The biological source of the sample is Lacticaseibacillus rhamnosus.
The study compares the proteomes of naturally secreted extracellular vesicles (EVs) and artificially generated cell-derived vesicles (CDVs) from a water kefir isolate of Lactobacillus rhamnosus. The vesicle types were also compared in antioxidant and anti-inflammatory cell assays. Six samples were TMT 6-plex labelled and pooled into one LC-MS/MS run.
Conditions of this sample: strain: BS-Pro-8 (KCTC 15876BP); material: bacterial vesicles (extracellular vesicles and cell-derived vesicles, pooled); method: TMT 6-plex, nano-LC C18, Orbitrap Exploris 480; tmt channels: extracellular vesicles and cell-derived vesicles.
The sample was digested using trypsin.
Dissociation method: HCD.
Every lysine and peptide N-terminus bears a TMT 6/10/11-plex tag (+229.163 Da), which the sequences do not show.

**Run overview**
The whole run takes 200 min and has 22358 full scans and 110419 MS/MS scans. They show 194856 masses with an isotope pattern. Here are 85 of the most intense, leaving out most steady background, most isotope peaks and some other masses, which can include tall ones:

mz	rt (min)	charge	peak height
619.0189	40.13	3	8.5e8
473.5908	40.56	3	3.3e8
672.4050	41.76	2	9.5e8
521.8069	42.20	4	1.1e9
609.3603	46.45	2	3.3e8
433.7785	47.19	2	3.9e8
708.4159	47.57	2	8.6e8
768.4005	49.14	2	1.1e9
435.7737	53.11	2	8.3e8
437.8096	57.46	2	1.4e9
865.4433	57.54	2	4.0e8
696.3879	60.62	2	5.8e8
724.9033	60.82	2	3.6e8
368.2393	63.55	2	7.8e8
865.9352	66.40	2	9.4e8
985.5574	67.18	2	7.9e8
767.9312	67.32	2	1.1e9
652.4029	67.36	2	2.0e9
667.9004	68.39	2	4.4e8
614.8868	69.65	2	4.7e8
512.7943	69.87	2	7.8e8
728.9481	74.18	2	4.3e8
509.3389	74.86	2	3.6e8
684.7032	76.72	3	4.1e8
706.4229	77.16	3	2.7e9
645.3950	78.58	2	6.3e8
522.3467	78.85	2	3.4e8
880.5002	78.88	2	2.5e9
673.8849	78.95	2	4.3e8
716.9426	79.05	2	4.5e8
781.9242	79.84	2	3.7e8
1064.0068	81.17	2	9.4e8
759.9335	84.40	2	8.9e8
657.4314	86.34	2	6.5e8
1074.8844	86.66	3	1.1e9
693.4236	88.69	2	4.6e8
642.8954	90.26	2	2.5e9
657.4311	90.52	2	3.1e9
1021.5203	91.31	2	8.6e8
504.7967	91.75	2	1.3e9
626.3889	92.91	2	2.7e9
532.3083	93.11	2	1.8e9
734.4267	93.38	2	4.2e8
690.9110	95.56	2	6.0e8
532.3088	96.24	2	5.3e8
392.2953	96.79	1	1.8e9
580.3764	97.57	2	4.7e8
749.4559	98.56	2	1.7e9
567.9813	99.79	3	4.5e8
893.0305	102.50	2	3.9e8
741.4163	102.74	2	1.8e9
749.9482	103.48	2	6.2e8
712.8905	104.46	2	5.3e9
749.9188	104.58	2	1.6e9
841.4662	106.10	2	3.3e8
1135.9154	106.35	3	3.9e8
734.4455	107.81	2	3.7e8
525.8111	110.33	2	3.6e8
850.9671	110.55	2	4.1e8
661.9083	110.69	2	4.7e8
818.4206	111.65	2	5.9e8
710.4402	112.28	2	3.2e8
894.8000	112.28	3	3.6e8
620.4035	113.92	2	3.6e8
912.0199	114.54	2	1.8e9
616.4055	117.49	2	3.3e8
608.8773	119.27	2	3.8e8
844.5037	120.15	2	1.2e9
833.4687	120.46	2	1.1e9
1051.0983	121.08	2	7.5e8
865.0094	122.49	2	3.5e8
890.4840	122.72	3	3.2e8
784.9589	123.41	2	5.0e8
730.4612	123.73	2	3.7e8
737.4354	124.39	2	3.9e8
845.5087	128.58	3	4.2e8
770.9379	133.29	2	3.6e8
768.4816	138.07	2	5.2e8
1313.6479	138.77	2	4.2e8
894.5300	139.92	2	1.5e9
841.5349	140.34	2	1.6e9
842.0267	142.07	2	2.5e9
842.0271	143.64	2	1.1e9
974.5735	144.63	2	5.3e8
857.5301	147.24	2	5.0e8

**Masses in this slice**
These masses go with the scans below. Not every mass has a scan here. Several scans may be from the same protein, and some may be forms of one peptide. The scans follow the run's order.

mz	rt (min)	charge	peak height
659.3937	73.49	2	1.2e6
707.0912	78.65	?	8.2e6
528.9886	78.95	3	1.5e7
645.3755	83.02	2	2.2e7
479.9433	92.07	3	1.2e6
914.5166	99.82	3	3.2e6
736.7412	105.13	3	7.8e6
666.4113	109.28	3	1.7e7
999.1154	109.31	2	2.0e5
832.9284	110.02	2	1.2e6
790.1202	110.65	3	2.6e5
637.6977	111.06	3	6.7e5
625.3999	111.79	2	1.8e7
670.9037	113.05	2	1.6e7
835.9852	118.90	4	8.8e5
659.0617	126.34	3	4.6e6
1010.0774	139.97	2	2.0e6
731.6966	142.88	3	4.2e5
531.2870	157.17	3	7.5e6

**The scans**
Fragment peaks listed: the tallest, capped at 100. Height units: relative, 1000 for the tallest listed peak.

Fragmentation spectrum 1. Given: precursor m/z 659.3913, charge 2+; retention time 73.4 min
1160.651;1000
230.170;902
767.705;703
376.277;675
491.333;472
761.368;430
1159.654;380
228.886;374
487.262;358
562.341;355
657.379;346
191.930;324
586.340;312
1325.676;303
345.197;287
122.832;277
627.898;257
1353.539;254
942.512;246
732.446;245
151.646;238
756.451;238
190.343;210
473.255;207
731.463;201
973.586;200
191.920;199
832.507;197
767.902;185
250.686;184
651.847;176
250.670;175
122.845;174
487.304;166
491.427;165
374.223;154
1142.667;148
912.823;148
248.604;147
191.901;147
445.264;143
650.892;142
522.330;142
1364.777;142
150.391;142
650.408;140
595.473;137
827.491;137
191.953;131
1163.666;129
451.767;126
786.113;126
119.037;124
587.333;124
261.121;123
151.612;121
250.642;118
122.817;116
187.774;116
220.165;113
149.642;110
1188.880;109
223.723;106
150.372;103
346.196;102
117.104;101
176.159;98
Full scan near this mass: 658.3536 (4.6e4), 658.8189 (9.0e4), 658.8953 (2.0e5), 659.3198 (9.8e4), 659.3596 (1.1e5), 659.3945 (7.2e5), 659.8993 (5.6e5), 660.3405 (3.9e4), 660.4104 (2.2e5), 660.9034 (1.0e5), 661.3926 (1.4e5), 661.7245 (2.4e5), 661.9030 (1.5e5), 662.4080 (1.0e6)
Putative peptide: DGALAVADK [99%]
Source protein: Carbamoyl phosphate synthase large chain (carB, A0AAP8J183)
Ions assigned:
m/z 376.277: y1 +K
m/z 562.341: y3 +AD
m/z 732.446: y5 +AV
m/z 973.586: y8 +GAL
m/z 487.304: y8(2+)
m/z 345.197: b1 +D
m/z 473.255: b3 +GA
m/z 586.340: b4 +L
m/z 657.379: b5 +A
m/z 756.451: b6 +V
m/z 827.491: b7 +A
m/z 942.512: b8 +D
m/z 374.223: a2
m/z 445.264: a3
m/z 230.170: intact tag

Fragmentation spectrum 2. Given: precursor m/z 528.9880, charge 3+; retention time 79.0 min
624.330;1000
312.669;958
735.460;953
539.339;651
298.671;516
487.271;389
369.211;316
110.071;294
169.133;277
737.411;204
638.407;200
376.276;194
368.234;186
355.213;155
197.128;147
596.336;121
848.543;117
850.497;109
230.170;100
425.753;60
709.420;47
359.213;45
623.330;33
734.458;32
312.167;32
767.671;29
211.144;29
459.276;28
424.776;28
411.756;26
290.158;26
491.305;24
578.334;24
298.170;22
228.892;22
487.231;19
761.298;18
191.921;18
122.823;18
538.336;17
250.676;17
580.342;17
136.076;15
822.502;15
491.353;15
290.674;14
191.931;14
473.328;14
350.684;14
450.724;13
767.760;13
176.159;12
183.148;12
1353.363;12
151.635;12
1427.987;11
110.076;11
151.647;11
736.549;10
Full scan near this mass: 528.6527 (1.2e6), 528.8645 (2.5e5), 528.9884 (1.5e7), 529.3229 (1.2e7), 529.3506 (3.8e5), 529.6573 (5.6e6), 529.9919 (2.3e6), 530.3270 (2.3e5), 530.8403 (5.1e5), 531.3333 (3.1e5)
Putative peptide: EQHILPVYK [99%]
Source protein: Carbamoyl phosphate synthase large chain (carB, A0AAP8J183)
Ions assigned:
m/z 376.276: y1 +K
m/z 539.339: y2 +Y
m/z 638.407: y3 +V
m/z 735.460: y4 +P
m/z 368.234: y4(2+)
m/z 848.543: y5 +L
m/z 424.776: y5(2+)
m/z 359.213: b1 +E
m/z 487.271: b2 +Q
m/z 624.330: b3 +H
m/z 312.669: b3(2+)
m/z 737.411: b4 +I
m/z 369.211: b4(2+)
m/z 850.497: b5 +L
m/z 425.753: b5(2+)
m/z 459.276: a2
m/z 596.336: a3
m/z 709.420: a4
m/z 822.502: a5
m/z 169.133: internal PV-CO
m/z 183.148: internal LP-CO
m/z 197.128: internal PV
m/z 211.144: internal LP
m/z 110.071: imm H
m/z 136.076: imm Y
m/z 230.170: intact tag

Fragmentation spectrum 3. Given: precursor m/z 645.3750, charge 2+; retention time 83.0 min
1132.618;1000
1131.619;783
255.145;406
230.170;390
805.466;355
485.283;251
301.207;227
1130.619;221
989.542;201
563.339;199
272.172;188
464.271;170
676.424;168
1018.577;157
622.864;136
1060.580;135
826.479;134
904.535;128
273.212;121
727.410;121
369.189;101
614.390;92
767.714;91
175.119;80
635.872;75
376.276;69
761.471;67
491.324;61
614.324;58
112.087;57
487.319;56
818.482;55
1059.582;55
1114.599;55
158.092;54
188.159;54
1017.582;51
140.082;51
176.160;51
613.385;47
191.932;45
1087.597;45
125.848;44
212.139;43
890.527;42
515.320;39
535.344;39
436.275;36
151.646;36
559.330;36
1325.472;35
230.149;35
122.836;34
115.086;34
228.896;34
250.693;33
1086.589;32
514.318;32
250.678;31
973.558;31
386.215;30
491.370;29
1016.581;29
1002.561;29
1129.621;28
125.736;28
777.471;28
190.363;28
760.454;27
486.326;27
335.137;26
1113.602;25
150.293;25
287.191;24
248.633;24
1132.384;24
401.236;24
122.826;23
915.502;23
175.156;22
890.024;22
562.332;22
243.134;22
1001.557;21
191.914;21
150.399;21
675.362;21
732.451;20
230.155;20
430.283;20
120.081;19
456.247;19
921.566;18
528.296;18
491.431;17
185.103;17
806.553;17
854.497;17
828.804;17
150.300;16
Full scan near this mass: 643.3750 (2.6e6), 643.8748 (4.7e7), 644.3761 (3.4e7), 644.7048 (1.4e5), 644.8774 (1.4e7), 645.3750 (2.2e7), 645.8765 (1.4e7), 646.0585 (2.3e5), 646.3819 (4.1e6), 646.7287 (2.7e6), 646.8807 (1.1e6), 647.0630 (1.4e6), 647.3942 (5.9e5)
Putative peptide: AYVIEVNPR [99%]
Source protein: Carbamoyl phosphate synthase large chain (carB, A0AAP8J183)
Ions assigned:
m/z 175.119: y1 +R
m/z 272.172: y2 +P
m/z 386.215: y3 +N
m/z 485.283: y4 +V
m/z 614.324: y5 +E
m/z 727.410: y6 +I
m/z 826.479: y7 +V
m/z 989.542: y8 +Y
m/z 301.207: b1 +A
m/z 464.271: b2 +Y
m/z 563.339: b3 +V
m/z 676.424: b4 +I
m/z 805.466: b5 +E
m/z 904.535: b6 +V
m/z 1018.577: b7 +N
m/z 158.092: y1-NH3
m/z 255.145: y2-NH3
m/z 369.189: y3-NH3
m/z 1001.557: b7-NH3
m/z 273.212: a1
m/z 436.275: a2
m/z 535.344: a3
m/z 777.471: a5
m/z 456.247: internal IEVN
m/z 112.087: imm R-NH3
m/z 230.170: intact tag
Likely interfering peptide: GGGIVFGPTPR, 2+, precursor 643.87. Ions: b3 401.236, b4 514.318, b5 613.385, b6 760.454

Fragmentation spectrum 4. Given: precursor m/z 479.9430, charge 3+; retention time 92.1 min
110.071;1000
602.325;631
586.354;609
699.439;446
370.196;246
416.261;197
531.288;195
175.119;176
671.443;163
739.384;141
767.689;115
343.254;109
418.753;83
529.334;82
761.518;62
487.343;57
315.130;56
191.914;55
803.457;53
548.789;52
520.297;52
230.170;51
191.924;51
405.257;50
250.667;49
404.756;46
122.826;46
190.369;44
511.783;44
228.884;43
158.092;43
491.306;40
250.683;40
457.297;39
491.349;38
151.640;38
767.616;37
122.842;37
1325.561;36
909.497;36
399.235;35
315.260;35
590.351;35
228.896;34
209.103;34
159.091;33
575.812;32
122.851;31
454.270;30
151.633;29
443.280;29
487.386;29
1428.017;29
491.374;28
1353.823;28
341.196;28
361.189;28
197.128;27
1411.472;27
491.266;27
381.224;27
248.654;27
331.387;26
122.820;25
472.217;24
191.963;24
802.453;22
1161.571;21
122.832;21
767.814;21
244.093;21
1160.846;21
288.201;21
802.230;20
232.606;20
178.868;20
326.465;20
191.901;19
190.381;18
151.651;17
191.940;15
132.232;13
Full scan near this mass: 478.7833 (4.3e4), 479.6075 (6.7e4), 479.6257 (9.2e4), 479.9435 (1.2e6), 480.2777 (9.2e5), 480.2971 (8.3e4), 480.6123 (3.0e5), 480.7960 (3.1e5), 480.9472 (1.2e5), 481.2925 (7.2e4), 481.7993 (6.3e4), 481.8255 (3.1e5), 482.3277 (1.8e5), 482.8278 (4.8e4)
Putative peptide: LWGLHADQIR [99%]
Source protein: Carbamoyl phosphate synthase large chain (carB, A0AAP8J183)
Ions assigned:
m/z 175.119: y1 +R
m/z 288.201: y2 +I
m/z 416.261: y3 +Q
m/z 531.288: y4 +D
m/z 602.325: y5 +A
m/z 739.384: y6 +H
m/z 370.196: y6(2+)
m/z 909.497: y8 +GL
m/z 343.254: b1 +L
m/z 529.334: b2 +W
m/z 586.354: b3 +G
m/z 699.439: b4 +L
m/z 418.753: b5(2+) +H
m/z 454.270: b6(2+) +A
m/z 511.783: b7(2+) +D
m/z 575.812: b8(2+) +Q
m/z 158.092: y1-NH3
m/z 399.235: y3-NH3
m/z 361.189: y6-H2O(2+)
m/z 315.260: a1
m/z 671.443: a4
m/z 209.103: internal HA
m/z 244.093: internal DQ
m/z 315.130: internal ADQ
m/z 110.071: imm H
m/z 159.091: imm W
m/z 230.170: intact tag

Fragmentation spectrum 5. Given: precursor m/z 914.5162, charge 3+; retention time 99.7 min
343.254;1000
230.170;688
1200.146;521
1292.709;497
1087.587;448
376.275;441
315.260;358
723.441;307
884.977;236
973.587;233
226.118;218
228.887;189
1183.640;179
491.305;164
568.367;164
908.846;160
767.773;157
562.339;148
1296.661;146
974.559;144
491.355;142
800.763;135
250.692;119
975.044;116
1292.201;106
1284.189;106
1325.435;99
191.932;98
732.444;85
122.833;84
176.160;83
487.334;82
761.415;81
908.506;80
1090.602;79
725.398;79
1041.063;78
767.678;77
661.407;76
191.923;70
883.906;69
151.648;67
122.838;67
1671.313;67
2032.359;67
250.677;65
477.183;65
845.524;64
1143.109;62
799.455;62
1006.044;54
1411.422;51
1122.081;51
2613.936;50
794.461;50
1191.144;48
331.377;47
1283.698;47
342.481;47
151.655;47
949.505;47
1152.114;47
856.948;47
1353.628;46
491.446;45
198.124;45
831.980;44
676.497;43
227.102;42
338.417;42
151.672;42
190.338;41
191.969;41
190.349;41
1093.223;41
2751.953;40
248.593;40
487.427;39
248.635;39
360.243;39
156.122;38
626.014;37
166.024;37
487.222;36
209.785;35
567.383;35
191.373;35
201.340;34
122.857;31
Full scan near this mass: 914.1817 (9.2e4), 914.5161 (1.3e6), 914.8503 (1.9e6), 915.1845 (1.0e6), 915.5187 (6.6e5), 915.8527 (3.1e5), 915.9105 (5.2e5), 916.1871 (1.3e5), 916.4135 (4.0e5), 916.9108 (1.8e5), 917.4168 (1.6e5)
Compared with scan 1, this peptide measures about 1423.76 Da heavier. Shared peaks include that scan's y1, y3, y5 and y8.
Putative peptide: LPQPEGGTATDKDGALAVADK [99%]
Source protein: Carbamoyl phosphate synthase large chain (carB, A0AAP8J183)
Ions assigned:
m/z 376.275: y1 +K
m/z 491.305: y2 +D
m/z 562.339: y3 +A
m/z 661.407: y4 +V
m/z 732.444: y5 +A
m/z 845.524: y6 +L
m/z 973.587: y8 +GA
m/z 723.441: y10(2+) +KD
m/z 1087.587: y18(2+)
m/z 725.398: y18(3+)
m/z 1200.146: y20(2+) +PQ
m/z 343.254: b1 +L
m/z 568.367: b3 +PQ
m/z 794.461: b5 +PE
m/z 908.506: b7 +GG
m/z 1296.661: b11
m/z 884.977: b13(2+) +KD
m/z 1041.063: b17(2+)
m/z 1090.602: b18(2+) +V
m/z 1183.640: b20(2+) +AD
m/z 1143.109: y19-NH3(2+)
m/z 1191.144: y20-H2O(2+)
m/z 315.260: a1
m/z 908.846: p-NH3(3+)
m/z 198.124: internal PQ-CO
m/z 226.118: internal PQ
m/z 227.102: internal PE
m/z 230.170: intact tag

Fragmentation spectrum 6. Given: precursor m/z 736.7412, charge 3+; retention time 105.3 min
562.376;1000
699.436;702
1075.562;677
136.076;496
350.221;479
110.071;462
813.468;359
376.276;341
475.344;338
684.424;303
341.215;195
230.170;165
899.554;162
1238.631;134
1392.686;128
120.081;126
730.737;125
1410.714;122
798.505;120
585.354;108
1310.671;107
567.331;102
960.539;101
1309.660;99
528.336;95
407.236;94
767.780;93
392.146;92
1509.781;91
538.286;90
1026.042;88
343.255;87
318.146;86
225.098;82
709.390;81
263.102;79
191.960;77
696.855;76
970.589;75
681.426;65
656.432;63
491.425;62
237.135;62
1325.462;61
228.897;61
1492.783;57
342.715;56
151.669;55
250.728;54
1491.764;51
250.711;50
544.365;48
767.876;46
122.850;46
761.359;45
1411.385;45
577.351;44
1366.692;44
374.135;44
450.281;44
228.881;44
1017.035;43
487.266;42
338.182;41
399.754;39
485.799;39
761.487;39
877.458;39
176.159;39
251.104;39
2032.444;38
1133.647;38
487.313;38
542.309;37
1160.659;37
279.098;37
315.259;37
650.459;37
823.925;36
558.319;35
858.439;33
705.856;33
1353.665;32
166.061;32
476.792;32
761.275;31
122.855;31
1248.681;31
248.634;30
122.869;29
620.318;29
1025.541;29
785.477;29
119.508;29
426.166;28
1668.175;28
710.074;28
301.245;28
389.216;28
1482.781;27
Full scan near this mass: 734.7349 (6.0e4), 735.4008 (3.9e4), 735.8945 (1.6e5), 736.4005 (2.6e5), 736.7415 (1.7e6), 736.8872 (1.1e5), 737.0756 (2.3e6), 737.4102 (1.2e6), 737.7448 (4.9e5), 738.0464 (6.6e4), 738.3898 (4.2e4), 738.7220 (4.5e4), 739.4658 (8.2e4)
Putative peptide: IGQGVEFDYATVHSVK [99%]
Source protein: Carbamoyl phosphate synthase large chain (carB, A0AAP8J183)
Ions assigned:
m/z 376.276: y1 +K
m/z 475.344: y2 +V
m/z 562.376: y3 +S
m/z 699.436: y4 +H
m/z 350.221: y4(2+)
m/z 798.505: y5 +V
m/z 399.754: y5(2+)
m/z 899.554: y6 +T
m/z 450.281: y6(2+)
m/z 970.589: y7 +A
m/z 485.799: y7(2+)
m/z 1133.647: y8 +Y
m/z 567.331: y8(2+)
m/z 1248.681: y9 +D
m/z 343.255: b1 +I
m/z 528.336: b3 +GQ
m/z 585.354: b4 +G
m/z 684.424: b5 +V
m/z 813.468: b6 +E
m/z 960.539: b7 +F
m/z 1075.562: b8 +D
m/z 1238.631: b9 +Y
m/z 1309.660: b10 +A
m/z 1410.714: b11 +T
m/z 1509.781: b12 +V
m/z 823.925: b13(2+) +H
m/z 544.365: y3-H2O
m/z 681.426: y4-H2O
m/z 341.215: y4-H2O(2+)
m/z 476.792: y7-H2O(2+)
m/z 558.319: y8-H2O(2+)
m/z 1491.764: b12-H2O
m/z 858.439: b14-H2O(2+)
m/z 315.259: a1
m/z 656.432: a5
m/z 785.477: a6
m/z 730.737: p-H2O(3+)
m/z 225.098: internal HS
m/z 237.135: internal VH
m/z 251.104: internal DY-CO
m/z 263.102: internal FD
m/z 279.098: internal DY
m/z 338.182: internal TVH
m/z 374.135: internal EFD-H2O
m/z 392.146: internal EFD
m/z 426.166: internal FDY
m/z 110.071: imm H
m/z 120.081: imm F
m/z 136.076: imm Y
m/z 230.170: intact tag
m/z 1310.671: b10 M+1

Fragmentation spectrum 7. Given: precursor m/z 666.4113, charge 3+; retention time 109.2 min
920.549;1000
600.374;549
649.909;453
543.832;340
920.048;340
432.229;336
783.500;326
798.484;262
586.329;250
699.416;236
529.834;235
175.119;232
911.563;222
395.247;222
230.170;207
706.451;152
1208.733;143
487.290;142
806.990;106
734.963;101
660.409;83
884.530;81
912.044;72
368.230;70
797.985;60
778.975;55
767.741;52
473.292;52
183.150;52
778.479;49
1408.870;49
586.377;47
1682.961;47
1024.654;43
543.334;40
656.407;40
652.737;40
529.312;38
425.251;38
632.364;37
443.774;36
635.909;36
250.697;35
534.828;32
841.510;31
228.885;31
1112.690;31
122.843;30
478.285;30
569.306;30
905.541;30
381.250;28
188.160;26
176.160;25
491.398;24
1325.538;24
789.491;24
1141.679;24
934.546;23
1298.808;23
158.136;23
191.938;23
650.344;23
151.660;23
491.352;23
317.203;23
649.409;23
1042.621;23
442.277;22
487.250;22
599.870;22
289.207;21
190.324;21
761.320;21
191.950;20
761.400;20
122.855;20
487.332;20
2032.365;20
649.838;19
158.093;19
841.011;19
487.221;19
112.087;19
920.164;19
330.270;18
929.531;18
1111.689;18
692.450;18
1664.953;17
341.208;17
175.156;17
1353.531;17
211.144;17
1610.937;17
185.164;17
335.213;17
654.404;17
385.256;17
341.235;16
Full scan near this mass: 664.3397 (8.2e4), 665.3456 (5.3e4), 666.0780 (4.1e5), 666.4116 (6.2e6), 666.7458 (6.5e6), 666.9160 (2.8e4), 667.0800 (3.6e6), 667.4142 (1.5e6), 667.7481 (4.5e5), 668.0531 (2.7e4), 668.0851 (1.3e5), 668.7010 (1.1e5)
Putative peptide: SDKPSILVIGSGPIR [99%]
Source protein: Carbamoyl phosphate synthase large chain (carB, A0AAP8J183)
Ions assigned:
m/z 175.119: y1 +R
m/z 385.256: y3 +PI
m/z 442.277: y4 +G
m/z 529.312: y5 +S
m/z 586.329: y6 +G
m/z 699.416: y7 +I
m/z 798.484: y8 +V
m/z 911.563: y9 +L
m/z 1024.654: y10 +I
m/z 1111.689: y11 +S
m/z 1208.733: y12 +P
m/z 783.500: y13(2+) +K
m/z 841.011: y14(2+) +D
m/z 317.203: b1 +S
m/z 432.229: b2 +D
m/z 789.491: b3 +K
m/z 395.247: b3(2+)
m/z 443.774: b4(2+) +P
m/z 487.290: b5(2+) +S
m/z 543.832: b6(2+) +I
m/z 600.374: b7(2+) +L
m/z 1298.808: b8 +V
m/z 649.909: b8(2+)
m/z 706.451: b9(2+) +I
m/z 734.963: b10(2+) +G
m/z 778.479: b11(2+) +S
m/z 806.990: b12(2+) +G
m/z 158.093: y1-NH3
m/z 368.230: y3-NH3
m/z 425.251: y4-NH3
m/z 569.306: y6-NH3
m/z 341.208: y7-H2O(2+)
m/z 478.285: b5-H2O(2+)
m/z 534.828: b6-H2O(2+)
m/z 797.985: b12-H2O(2+)
m/z 289.207: a1
m/z 660.409: p-H2O(3+)
m/z 183.150: internal PI-CO
m/z 211.144: internal PI
m/z 473.292: internal DK
m/z 112.087: imm R-NH3
m/z 230.170: intact tag
m/z 778.975: b11(2+) M+1
m/z 841.510: y14(2+) M+1

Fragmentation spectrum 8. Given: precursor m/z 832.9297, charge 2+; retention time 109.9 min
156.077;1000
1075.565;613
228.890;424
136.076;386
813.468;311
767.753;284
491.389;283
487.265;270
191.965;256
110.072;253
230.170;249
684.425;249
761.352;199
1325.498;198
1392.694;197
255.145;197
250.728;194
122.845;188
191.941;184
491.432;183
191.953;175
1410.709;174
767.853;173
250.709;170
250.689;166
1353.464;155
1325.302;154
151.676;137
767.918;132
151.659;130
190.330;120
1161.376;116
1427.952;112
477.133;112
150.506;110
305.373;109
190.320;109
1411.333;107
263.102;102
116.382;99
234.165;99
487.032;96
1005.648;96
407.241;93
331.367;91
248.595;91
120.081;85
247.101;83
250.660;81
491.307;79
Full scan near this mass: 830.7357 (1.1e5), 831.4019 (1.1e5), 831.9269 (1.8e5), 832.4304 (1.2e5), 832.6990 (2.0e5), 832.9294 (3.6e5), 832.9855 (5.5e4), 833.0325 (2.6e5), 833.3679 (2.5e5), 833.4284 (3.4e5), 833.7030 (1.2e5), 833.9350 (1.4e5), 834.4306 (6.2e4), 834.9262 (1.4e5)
Against scan 6, the neutral mass is about 543.36 Da lighter. Recurring here: that scan's b5, b6, b8 and b11. Moved by the same mass: that scan's y4 to 156.077 (y1 here), y5 to 255.145 (y2 here).
Putative peptide: IGQGVEFDYATVH [75%]
Source protein: Carbamoyl phosphate synthase large chain (carB, A0AAP8J183), if the peptide is right
Ions assigned:
m/z 156.077: y1 +H
m/z 255.145: y2 +V
m/z 684.425: b5
m/z 813.468: b6 +E
m/z 1075.565: b8 +FD
m/z 1410.709: b11 +YAT
m/z 1392.694: b11-H2O
m/z 110.072: imm H
m/z 120.081: imm F
m/z 136.076: imm Y
m/z 230.170: intact tag

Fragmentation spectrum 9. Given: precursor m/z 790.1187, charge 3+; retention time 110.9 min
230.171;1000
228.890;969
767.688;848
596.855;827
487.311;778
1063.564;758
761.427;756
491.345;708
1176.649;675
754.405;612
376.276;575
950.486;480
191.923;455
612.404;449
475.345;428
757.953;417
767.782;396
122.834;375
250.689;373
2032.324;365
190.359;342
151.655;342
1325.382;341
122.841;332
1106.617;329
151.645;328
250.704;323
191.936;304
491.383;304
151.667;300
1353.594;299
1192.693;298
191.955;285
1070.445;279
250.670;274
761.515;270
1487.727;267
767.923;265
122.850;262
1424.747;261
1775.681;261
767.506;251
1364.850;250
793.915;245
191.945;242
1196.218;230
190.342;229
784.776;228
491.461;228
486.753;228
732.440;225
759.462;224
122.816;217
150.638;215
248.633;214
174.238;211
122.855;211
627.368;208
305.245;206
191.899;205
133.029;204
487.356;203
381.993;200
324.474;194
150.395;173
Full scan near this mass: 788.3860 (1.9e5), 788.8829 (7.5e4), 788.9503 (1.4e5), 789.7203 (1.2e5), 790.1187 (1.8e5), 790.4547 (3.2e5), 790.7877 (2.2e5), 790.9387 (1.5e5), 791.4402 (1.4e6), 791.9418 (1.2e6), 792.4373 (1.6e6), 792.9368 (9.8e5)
Putative peptide: EQGFTTGLLPNQAGIHVK [90%]
Source protein: Carbamoyl phosphate synthase large chain (carB, A0AAP8J183)
Ions assigned:
m/z 376.276: y1 +K
m/z 475.345: y2 +V
m/z 612.404: y3 +H
m/z 1192.693: y9
m/z 596.855: y9(2+)
m/z 950.486: b7
m/z 1063.564: b8 +L
m/z 1176.649: b9 +L
m/z 230.171: intact tag

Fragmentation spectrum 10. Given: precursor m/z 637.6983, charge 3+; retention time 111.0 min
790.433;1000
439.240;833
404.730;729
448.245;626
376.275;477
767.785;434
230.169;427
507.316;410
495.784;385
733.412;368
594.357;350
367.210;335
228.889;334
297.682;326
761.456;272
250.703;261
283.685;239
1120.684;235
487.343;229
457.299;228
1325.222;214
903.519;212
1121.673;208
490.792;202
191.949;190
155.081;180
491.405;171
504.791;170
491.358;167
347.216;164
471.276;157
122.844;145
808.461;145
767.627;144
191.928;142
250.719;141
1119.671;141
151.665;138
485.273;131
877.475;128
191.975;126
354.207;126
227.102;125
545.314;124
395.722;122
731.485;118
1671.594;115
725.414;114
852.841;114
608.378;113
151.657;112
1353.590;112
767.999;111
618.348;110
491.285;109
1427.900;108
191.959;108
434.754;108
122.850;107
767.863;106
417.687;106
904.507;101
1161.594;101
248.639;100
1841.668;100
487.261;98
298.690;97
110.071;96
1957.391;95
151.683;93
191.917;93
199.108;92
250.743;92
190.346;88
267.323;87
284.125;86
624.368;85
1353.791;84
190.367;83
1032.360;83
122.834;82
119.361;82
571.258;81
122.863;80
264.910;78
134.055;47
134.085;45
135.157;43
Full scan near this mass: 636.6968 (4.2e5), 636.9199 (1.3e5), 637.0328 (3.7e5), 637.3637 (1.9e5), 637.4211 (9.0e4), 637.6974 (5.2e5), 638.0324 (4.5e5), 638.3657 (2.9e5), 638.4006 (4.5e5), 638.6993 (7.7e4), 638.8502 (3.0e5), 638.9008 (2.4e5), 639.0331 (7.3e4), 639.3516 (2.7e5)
Putative peptide: LNHVDSLLGPEMK [99%]
Source protein: Carbamoyl phosphate synthase large chain (carB, A0AAP8J183)
Ions assigned:
m/z 376.275: y1 +K
m/z 507.316: y2 +M
m/z 733.412: y4 +PE
m/z 367.210: y4(2+)
m/z 790.433: y5 +G
m/z 395.722: y5(2+)
m/z 903.519: y6 +L
m/z 457.299: b2 +LN
m/z 594.357: b3 +H
m/z 297.682: b3(2+)
m/z 347.216: b4(2+) +V
m/z 808.461: b5 +D
m/z 404.730: b5(2+)
m/z 448.245: b6(2+) +S
m/z 504.791: b7(2+) +L
m/z 618.348: y3-H2O
m/z 877.475: b6-H2O
m/z 439.240: b6-H2O(2+)
m/z 495.784: b7-H2O(2+)
m/z 155.081: internal GP
m/z 199.108: internal PE-CO
m/z 227.102: internal PE
m/z 284.125: internal GPE
m/z 110.071: imm H
m/z 230.169: intact tag

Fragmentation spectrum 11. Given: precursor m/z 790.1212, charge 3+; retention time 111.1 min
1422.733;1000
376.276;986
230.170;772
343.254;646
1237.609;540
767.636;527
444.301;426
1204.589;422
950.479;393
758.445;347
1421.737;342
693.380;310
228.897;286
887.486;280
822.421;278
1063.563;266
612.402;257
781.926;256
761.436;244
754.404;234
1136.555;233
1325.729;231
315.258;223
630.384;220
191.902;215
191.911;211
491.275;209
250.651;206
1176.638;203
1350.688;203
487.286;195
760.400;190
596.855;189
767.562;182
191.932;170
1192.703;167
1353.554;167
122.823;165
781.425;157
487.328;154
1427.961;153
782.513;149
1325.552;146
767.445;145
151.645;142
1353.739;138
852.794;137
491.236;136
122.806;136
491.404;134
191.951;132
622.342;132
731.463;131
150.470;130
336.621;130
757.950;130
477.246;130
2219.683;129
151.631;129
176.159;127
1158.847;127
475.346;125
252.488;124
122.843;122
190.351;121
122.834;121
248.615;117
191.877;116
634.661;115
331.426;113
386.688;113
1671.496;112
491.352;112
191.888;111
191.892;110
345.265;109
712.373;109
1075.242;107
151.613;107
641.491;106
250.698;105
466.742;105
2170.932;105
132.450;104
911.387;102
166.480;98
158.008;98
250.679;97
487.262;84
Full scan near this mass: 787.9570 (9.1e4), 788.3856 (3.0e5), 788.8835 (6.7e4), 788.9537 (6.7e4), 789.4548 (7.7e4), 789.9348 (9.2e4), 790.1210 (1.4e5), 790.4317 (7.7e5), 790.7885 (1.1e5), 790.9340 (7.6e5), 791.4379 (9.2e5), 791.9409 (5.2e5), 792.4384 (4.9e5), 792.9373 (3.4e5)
Same precursor as scan 9 and at about the same time. The peaks in common include that scan's b7, b8, b9, y1, y2, y3, y9 and y9(2+).
Putative peptide: EQGFTTGLLPNQAGIHVK [90%]
Source protein: Carbamoyl phosphate synthase large chain (carB, A0AAP8J183)
Ions assigned:
m/z 376.276: y1 +K
m/z 475.346: y2 +V
m/z 612.402: y3 +H
m/z 782.513: y5 +GI
m/z 1192.703: y9
m/z 596.855: y9(2+)
m/z 950.479: b7
m/z 1063.563: b8 +L
m/z 1176.638: b9 +L
m/z 230.170: intact tag

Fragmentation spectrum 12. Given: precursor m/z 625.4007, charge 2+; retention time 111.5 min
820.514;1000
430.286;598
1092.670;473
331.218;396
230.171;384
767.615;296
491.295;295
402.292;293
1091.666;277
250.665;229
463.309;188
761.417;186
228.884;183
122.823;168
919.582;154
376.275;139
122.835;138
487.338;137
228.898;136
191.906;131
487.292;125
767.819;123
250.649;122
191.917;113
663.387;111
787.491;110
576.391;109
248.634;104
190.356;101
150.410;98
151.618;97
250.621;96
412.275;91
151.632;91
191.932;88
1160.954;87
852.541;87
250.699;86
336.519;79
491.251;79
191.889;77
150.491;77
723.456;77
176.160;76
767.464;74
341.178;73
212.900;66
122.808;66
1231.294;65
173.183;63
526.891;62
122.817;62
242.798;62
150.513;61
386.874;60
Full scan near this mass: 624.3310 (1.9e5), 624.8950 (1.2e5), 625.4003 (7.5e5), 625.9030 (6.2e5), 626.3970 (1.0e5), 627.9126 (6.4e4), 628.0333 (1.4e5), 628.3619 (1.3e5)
Putative peptide: TVPFLSK [99%]
Source protein: Carbamoyl phosphate synthase large chain (carB, A0AAP8J183)
Ions assigned:
m/z 376.275: y1 +K
m/z 463.309: y2 +S
m/z 576.391: y3 +L
m/z 723.456: y4 +F
m/z 820.514: y5 +P
m/z 919.582: y6 +V
m/z 331.218: b1 +T
m/z 430.286: b2 +V
m/z 787.491: b5 +PFL
m/z 412.275: b2-H2O
m/z 402.292: a2
m/z 230.171: intact tag

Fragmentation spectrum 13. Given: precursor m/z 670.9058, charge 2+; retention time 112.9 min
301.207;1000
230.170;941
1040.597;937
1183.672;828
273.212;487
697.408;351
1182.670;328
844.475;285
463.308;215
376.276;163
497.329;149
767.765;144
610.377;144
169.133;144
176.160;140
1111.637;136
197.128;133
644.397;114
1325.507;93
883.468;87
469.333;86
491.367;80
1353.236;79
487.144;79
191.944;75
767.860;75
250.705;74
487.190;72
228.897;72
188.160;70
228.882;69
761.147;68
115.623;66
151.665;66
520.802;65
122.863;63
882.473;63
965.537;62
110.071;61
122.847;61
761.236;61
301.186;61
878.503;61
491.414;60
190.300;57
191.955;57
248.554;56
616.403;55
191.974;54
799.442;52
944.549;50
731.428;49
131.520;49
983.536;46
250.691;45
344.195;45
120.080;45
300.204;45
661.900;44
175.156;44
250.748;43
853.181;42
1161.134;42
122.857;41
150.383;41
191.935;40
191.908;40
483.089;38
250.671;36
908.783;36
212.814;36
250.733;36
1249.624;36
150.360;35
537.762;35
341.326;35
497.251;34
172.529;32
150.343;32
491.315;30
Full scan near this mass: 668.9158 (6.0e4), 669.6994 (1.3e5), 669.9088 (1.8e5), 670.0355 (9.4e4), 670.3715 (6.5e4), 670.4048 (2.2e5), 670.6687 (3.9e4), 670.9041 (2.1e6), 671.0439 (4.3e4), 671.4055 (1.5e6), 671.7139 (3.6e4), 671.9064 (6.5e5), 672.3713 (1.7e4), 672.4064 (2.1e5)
Putative peptide: APVFSFSK [99%]
Source protein: Carbamoyl phosphate synthase large chain (carB, A0AAP8J183)
Ions assigned:
m/z 376.276: y1 +K
m/z 463.308: y2 +S
m/z 610.377: y3 +F
m/z 697.408: y4 +S
m/z 844.475: y5 +F
m/z 1040.597: y7 +PV
m/z 520.802: y7(2+)
m/z 301.207: b1 +A
m/z 497.329: b3 +PV
m/z 644.397: b4 +F
m/z 731.428: b5 +S
m/z 878.503: b6 +F
m/z 965.537: b7 +S
m/z 273.212: a1
m/z 469.333: a3
m/z 616.403: a4
m/z 661.900: p-H2O(2+)
m/z 169.133: internal PV-CO
m/z 197.128: internal PV
m/z 344.195: internal PVF
m/z 120.080: imm F
m/z 230.170: intact tag

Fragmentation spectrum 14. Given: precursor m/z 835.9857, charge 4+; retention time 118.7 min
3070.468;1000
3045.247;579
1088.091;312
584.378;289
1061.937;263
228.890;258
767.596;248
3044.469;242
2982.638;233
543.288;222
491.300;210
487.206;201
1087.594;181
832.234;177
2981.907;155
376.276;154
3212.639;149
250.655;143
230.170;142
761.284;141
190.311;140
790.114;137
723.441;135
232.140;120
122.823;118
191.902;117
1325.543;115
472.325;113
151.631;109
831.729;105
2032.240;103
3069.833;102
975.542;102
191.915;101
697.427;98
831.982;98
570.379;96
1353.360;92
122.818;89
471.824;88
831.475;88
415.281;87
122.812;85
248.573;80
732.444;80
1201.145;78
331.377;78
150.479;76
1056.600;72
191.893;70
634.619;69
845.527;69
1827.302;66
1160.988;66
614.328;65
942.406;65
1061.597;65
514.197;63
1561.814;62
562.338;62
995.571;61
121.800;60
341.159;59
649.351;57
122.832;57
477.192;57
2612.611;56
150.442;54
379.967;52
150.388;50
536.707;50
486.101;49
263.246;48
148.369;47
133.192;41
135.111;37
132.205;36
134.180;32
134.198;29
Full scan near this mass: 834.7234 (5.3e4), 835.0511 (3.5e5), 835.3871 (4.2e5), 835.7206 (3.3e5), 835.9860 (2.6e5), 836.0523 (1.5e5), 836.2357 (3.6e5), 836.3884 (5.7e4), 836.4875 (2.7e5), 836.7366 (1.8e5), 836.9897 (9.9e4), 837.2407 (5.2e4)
Against scan 5, this peptide measures about 599.39 Da heavier. Recurring here: scan 5's y1, y2, y3, y5, y6, y10(2+) and y18(2+).
Putative peptide: ELKLPQPEGGTATDKDGALAVADK [99%]
Source protein: Carbamoyl phosphate synthase large chain (carB, A0AAP8J183)
Ions assigned:
m/z 376.276: y1 +K
m/z 491.300: y2 +D
m/z 562.338: y3 +A
m/z 732.444: y5 +AV
m/z 845.527: y6 +L
m/z 723.441: y10(2+)
m/z 831.475: y12(2+) +TD
m/z 1087.594: y18(2+)
m/z 415.281: b3(2+) +ELK
m/z 471.824: b4(2+) +L
m/z 584.378: b6(2+) +PQ
m/z 697.427: b8(2+) +PE
m/z 790.114: b16(3+)
m/z 831.982: b12-NH3(2+)
m/z 831.729: p-NH3(4+)
m/z 230.170: intact tag
m/z 1088.091: y18(2+) M+1

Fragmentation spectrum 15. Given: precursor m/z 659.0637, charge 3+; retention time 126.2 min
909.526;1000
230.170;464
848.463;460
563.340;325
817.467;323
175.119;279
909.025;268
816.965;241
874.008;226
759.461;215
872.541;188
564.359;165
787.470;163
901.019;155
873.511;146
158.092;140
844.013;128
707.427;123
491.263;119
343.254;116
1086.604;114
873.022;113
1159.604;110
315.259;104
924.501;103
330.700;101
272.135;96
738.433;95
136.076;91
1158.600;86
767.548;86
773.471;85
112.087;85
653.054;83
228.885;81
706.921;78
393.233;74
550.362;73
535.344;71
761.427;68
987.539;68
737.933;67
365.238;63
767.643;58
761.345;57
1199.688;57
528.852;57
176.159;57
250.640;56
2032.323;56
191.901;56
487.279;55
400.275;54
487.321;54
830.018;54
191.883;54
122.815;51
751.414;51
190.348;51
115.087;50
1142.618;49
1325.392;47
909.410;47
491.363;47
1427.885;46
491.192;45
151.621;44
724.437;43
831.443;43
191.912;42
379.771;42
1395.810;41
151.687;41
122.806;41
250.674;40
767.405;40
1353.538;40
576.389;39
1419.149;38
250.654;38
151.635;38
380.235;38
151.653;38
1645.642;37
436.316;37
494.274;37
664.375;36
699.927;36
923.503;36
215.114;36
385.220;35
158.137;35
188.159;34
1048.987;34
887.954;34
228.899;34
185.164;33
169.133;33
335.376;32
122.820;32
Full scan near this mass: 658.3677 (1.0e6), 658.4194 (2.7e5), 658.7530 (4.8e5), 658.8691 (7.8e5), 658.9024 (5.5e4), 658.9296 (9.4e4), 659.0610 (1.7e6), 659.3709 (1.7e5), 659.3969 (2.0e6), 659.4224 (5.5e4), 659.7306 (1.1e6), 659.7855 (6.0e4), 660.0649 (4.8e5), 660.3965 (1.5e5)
Putative peptide: IGYPVLVRPSYVLGGR [99%]
Source protein: Carbamoyl phosphate synthase large chain (carB, A0AAP8J183)
Ions assigned:
m/z 175.119: y1 +R
m/z 664.375: y6
m/z 751.414: y7 +S
m/z 848.463: y8 +P
m/z 706.921: y13(2+)
m/z 816.965: y15(2+) +GY
m/z 343.254: b1 +I
m/z 400.275: b2 +G
m/z 563.340: b3 +Y
m/z 759.461: b5 +PV
m/z 872.541: b6 +L
m/z 564.359: b8(2+) +VR
m/z 737.933: b11(2+) +PSY
m/z 787.470: b12(2+) +V
m/z 844.013: b13(2+) +L
m/z 158.092: y1-NH3
m/z 215.114: y2-NH3
m/z 272.135: y3-NH3
m/z 385.220: y4-NH3
m/z 831.443: y8-NH3
m/z 987.539: y9-NH3
m/z 494.274: y9-NH3(2+)
m/z 1086.604: y10-NH3
m/z 1199.688: y11-NH3
m/z 1395.810: y13-NH3
m/z 315.259: a1
m/z 535.344: a3
m/z 653.054: p-H2O(3+)
m/z 112.087: imm R-NH3
m/z 136.076: imm Y
m/z 230.170: intact tag
m/z 707.427: y13(2+) M+1
m/z 738.433: b11(2+) M+1
m/z 817.467: y15(2+) M+1

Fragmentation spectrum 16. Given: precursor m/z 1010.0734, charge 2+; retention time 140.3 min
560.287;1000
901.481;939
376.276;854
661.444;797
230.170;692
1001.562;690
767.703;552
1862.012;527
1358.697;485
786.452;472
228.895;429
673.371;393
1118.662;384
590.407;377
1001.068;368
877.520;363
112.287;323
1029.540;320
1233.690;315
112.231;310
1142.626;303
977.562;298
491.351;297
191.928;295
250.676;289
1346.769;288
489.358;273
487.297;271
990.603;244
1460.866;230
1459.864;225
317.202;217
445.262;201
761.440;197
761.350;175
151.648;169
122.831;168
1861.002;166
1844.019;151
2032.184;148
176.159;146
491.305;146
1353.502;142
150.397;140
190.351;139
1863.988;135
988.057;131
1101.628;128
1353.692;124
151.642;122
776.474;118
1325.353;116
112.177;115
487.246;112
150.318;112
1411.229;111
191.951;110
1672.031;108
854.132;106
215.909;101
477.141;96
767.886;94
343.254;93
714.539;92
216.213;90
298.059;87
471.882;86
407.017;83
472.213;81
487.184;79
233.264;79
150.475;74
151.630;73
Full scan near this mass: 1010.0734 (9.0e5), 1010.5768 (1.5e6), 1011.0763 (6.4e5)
Putative peptide: SQDIIDQITDATIK [99%]
Source protein: Carbamoyl phosphate synthase large chain (carB, A0AAP8J183)
Ions assigned:
m/z 376.276: y1 +K
m/z 489.358: y2 +I
m/z 590.407: y3 +T
m/z 661.444: y4 +A
m/z 776.474: y5 +D
m/z 877.520: y6 +T
m/z 990.603: y7 +I
m/z 1118.662: y8 +Q
m/z 1233.690: y9 +D
m/z 1346.769: y10 +I
m/z 1459.864: y11 +I
m/z 317.202: b1 +S
m/z 445.262: b2 +Q
m/z 560.287: b3 +D
m/z 673.371: b4 +I
m/z 786.452: b5 +I
m/z 901.481: b6 +D
m/z 1029.540: b7 +Q
m/z 1142.626: b8 +I
m/z 1358.697: b10 +TD
m/z 487.297: y7-NH3(2+)
m/z 1101.628: y8-NH3
m/z 1001.068: p-H2O(2+)
m/z 1001.562: p-NH3(2+)
m/z 230.170: intact tag
m/z 1460.866: y11 M+1

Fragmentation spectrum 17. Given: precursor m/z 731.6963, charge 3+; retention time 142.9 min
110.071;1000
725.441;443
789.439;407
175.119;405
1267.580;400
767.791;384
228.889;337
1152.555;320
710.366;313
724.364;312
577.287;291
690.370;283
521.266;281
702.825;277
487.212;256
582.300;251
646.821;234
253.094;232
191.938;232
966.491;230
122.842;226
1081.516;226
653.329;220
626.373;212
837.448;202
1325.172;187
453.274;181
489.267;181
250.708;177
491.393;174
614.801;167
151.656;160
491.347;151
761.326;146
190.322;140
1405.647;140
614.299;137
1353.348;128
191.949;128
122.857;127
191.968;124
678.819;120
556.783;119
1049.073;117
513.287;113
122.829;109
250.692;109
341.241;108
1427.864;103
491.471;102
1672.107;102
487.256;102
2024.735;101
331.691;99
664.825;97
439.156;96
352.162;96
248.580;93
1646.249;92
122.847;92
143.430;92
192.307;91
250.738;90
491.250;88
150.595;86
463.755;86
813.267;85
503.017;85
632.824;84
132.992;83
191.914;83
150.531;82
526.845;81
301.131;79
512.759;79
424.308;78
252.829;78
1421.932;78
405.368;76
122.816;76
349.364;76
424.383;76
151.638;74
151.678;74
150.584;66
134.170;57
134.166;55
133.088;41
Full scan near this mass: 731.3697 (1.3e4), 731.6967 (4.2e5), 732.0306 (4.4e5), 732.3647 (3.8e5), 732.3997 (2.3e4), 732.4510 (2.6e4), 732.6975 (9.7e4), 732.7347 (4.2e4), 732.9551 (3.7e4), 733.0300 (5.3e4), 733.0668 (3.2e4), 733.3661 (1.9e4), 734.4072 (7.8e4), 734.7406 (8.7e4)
Putative peptide: AM(ox)EIVHDADELASYIDR [99%]
Source protein: Carbamoyl phosphate synthase large chain (carB, A0AAP8J183)
Ions assigned:
m/z 175.119: y1 +R
m/z 653.329: y5
m/z 724.364: y6 +A
m/z 837.448: y7 +L
m/z 966.491: y8 +E
m/z 1081.516: y9 +D
m/z 1152.555: y10 +A
m/z 1267.580: y11 +D
m/z 702.825: y12(2+) +H
m/z 577.287: b3 +AM(ox)E
m/z 690.370: b4 +I
m/z 789.439: b5 +V
m/z 463.755: b6(2+) +H
m/z 521.266: b7(2+) +D
m/z 556.783: b8(2+) +A
m/z 614.299: b9(2+) +D
m/z 678.819: b10(2+) +E
m/z 513.287: b3-CH4SO
m/z 626.373: b4-CH4SO
m/z 725.441: b5-CH4SO
m/z 710.366: p-CH4SO(3+)
m/z 352.162: internal VHD
m/z 439.156: internal HDAD
m/z 110.071: imm H
m/z 614.801: b9(2+) M+1

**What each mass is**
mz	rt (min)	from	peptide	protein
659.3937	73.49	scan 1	DGALAVADK	carB
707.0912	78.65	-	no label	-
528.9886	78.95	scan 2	EQHILPVYK	carB
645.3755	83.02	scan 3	AYVIEVNPR	carB
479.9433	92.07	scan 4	LWGLHADQIR	carB
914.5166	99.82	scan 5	LPQPEGGTATDKDGALAVADK	carB
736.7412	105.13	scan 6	IGQGVEFDYATVHSVK	carB
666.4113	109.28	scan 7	SDKPSILVIGSGPIR	carB
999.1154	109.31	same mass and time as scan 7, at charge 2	SDKPSILVIGSGPIR	carB
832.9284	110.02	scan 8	IGQGVEFDYATVH (uncertain)	carB, if the peptide is right
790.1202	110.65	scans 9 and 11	EQGFTTGLLPNQAGIHVK	carB
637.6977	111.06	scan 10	LNHVDSLLGPEMK	carB
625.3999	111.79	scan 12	TVPFLSK	carB
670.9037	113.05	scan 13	APVFSFSK	carB
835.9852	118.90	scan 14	ELKLPQPEGGTATDKDGALAVADK	carB
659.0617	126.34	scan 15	IGYPVLVRPSYVLGGR	carB
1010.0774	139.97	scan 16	SQDIIDQITDATIK	carB
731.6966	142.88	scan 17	AM(ox)EIVHDADELASYIDR	carB
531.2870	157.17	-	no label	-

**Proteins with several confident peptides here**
- Scans 1, 2, 3, 4, 5, 6, 7, 9, 10, 11, 12, 13, 14, 15, 16 and 17: 15 peptides of Carbamoyl phosphate synthase large chain (carB, A0AAP8J183). These scans cover residues 498-507, 512-520, 549-579, 676-732, 793-806, 828-836, 840-846 and 867-905 of its 1060 residues. Scan 8 may belong here too.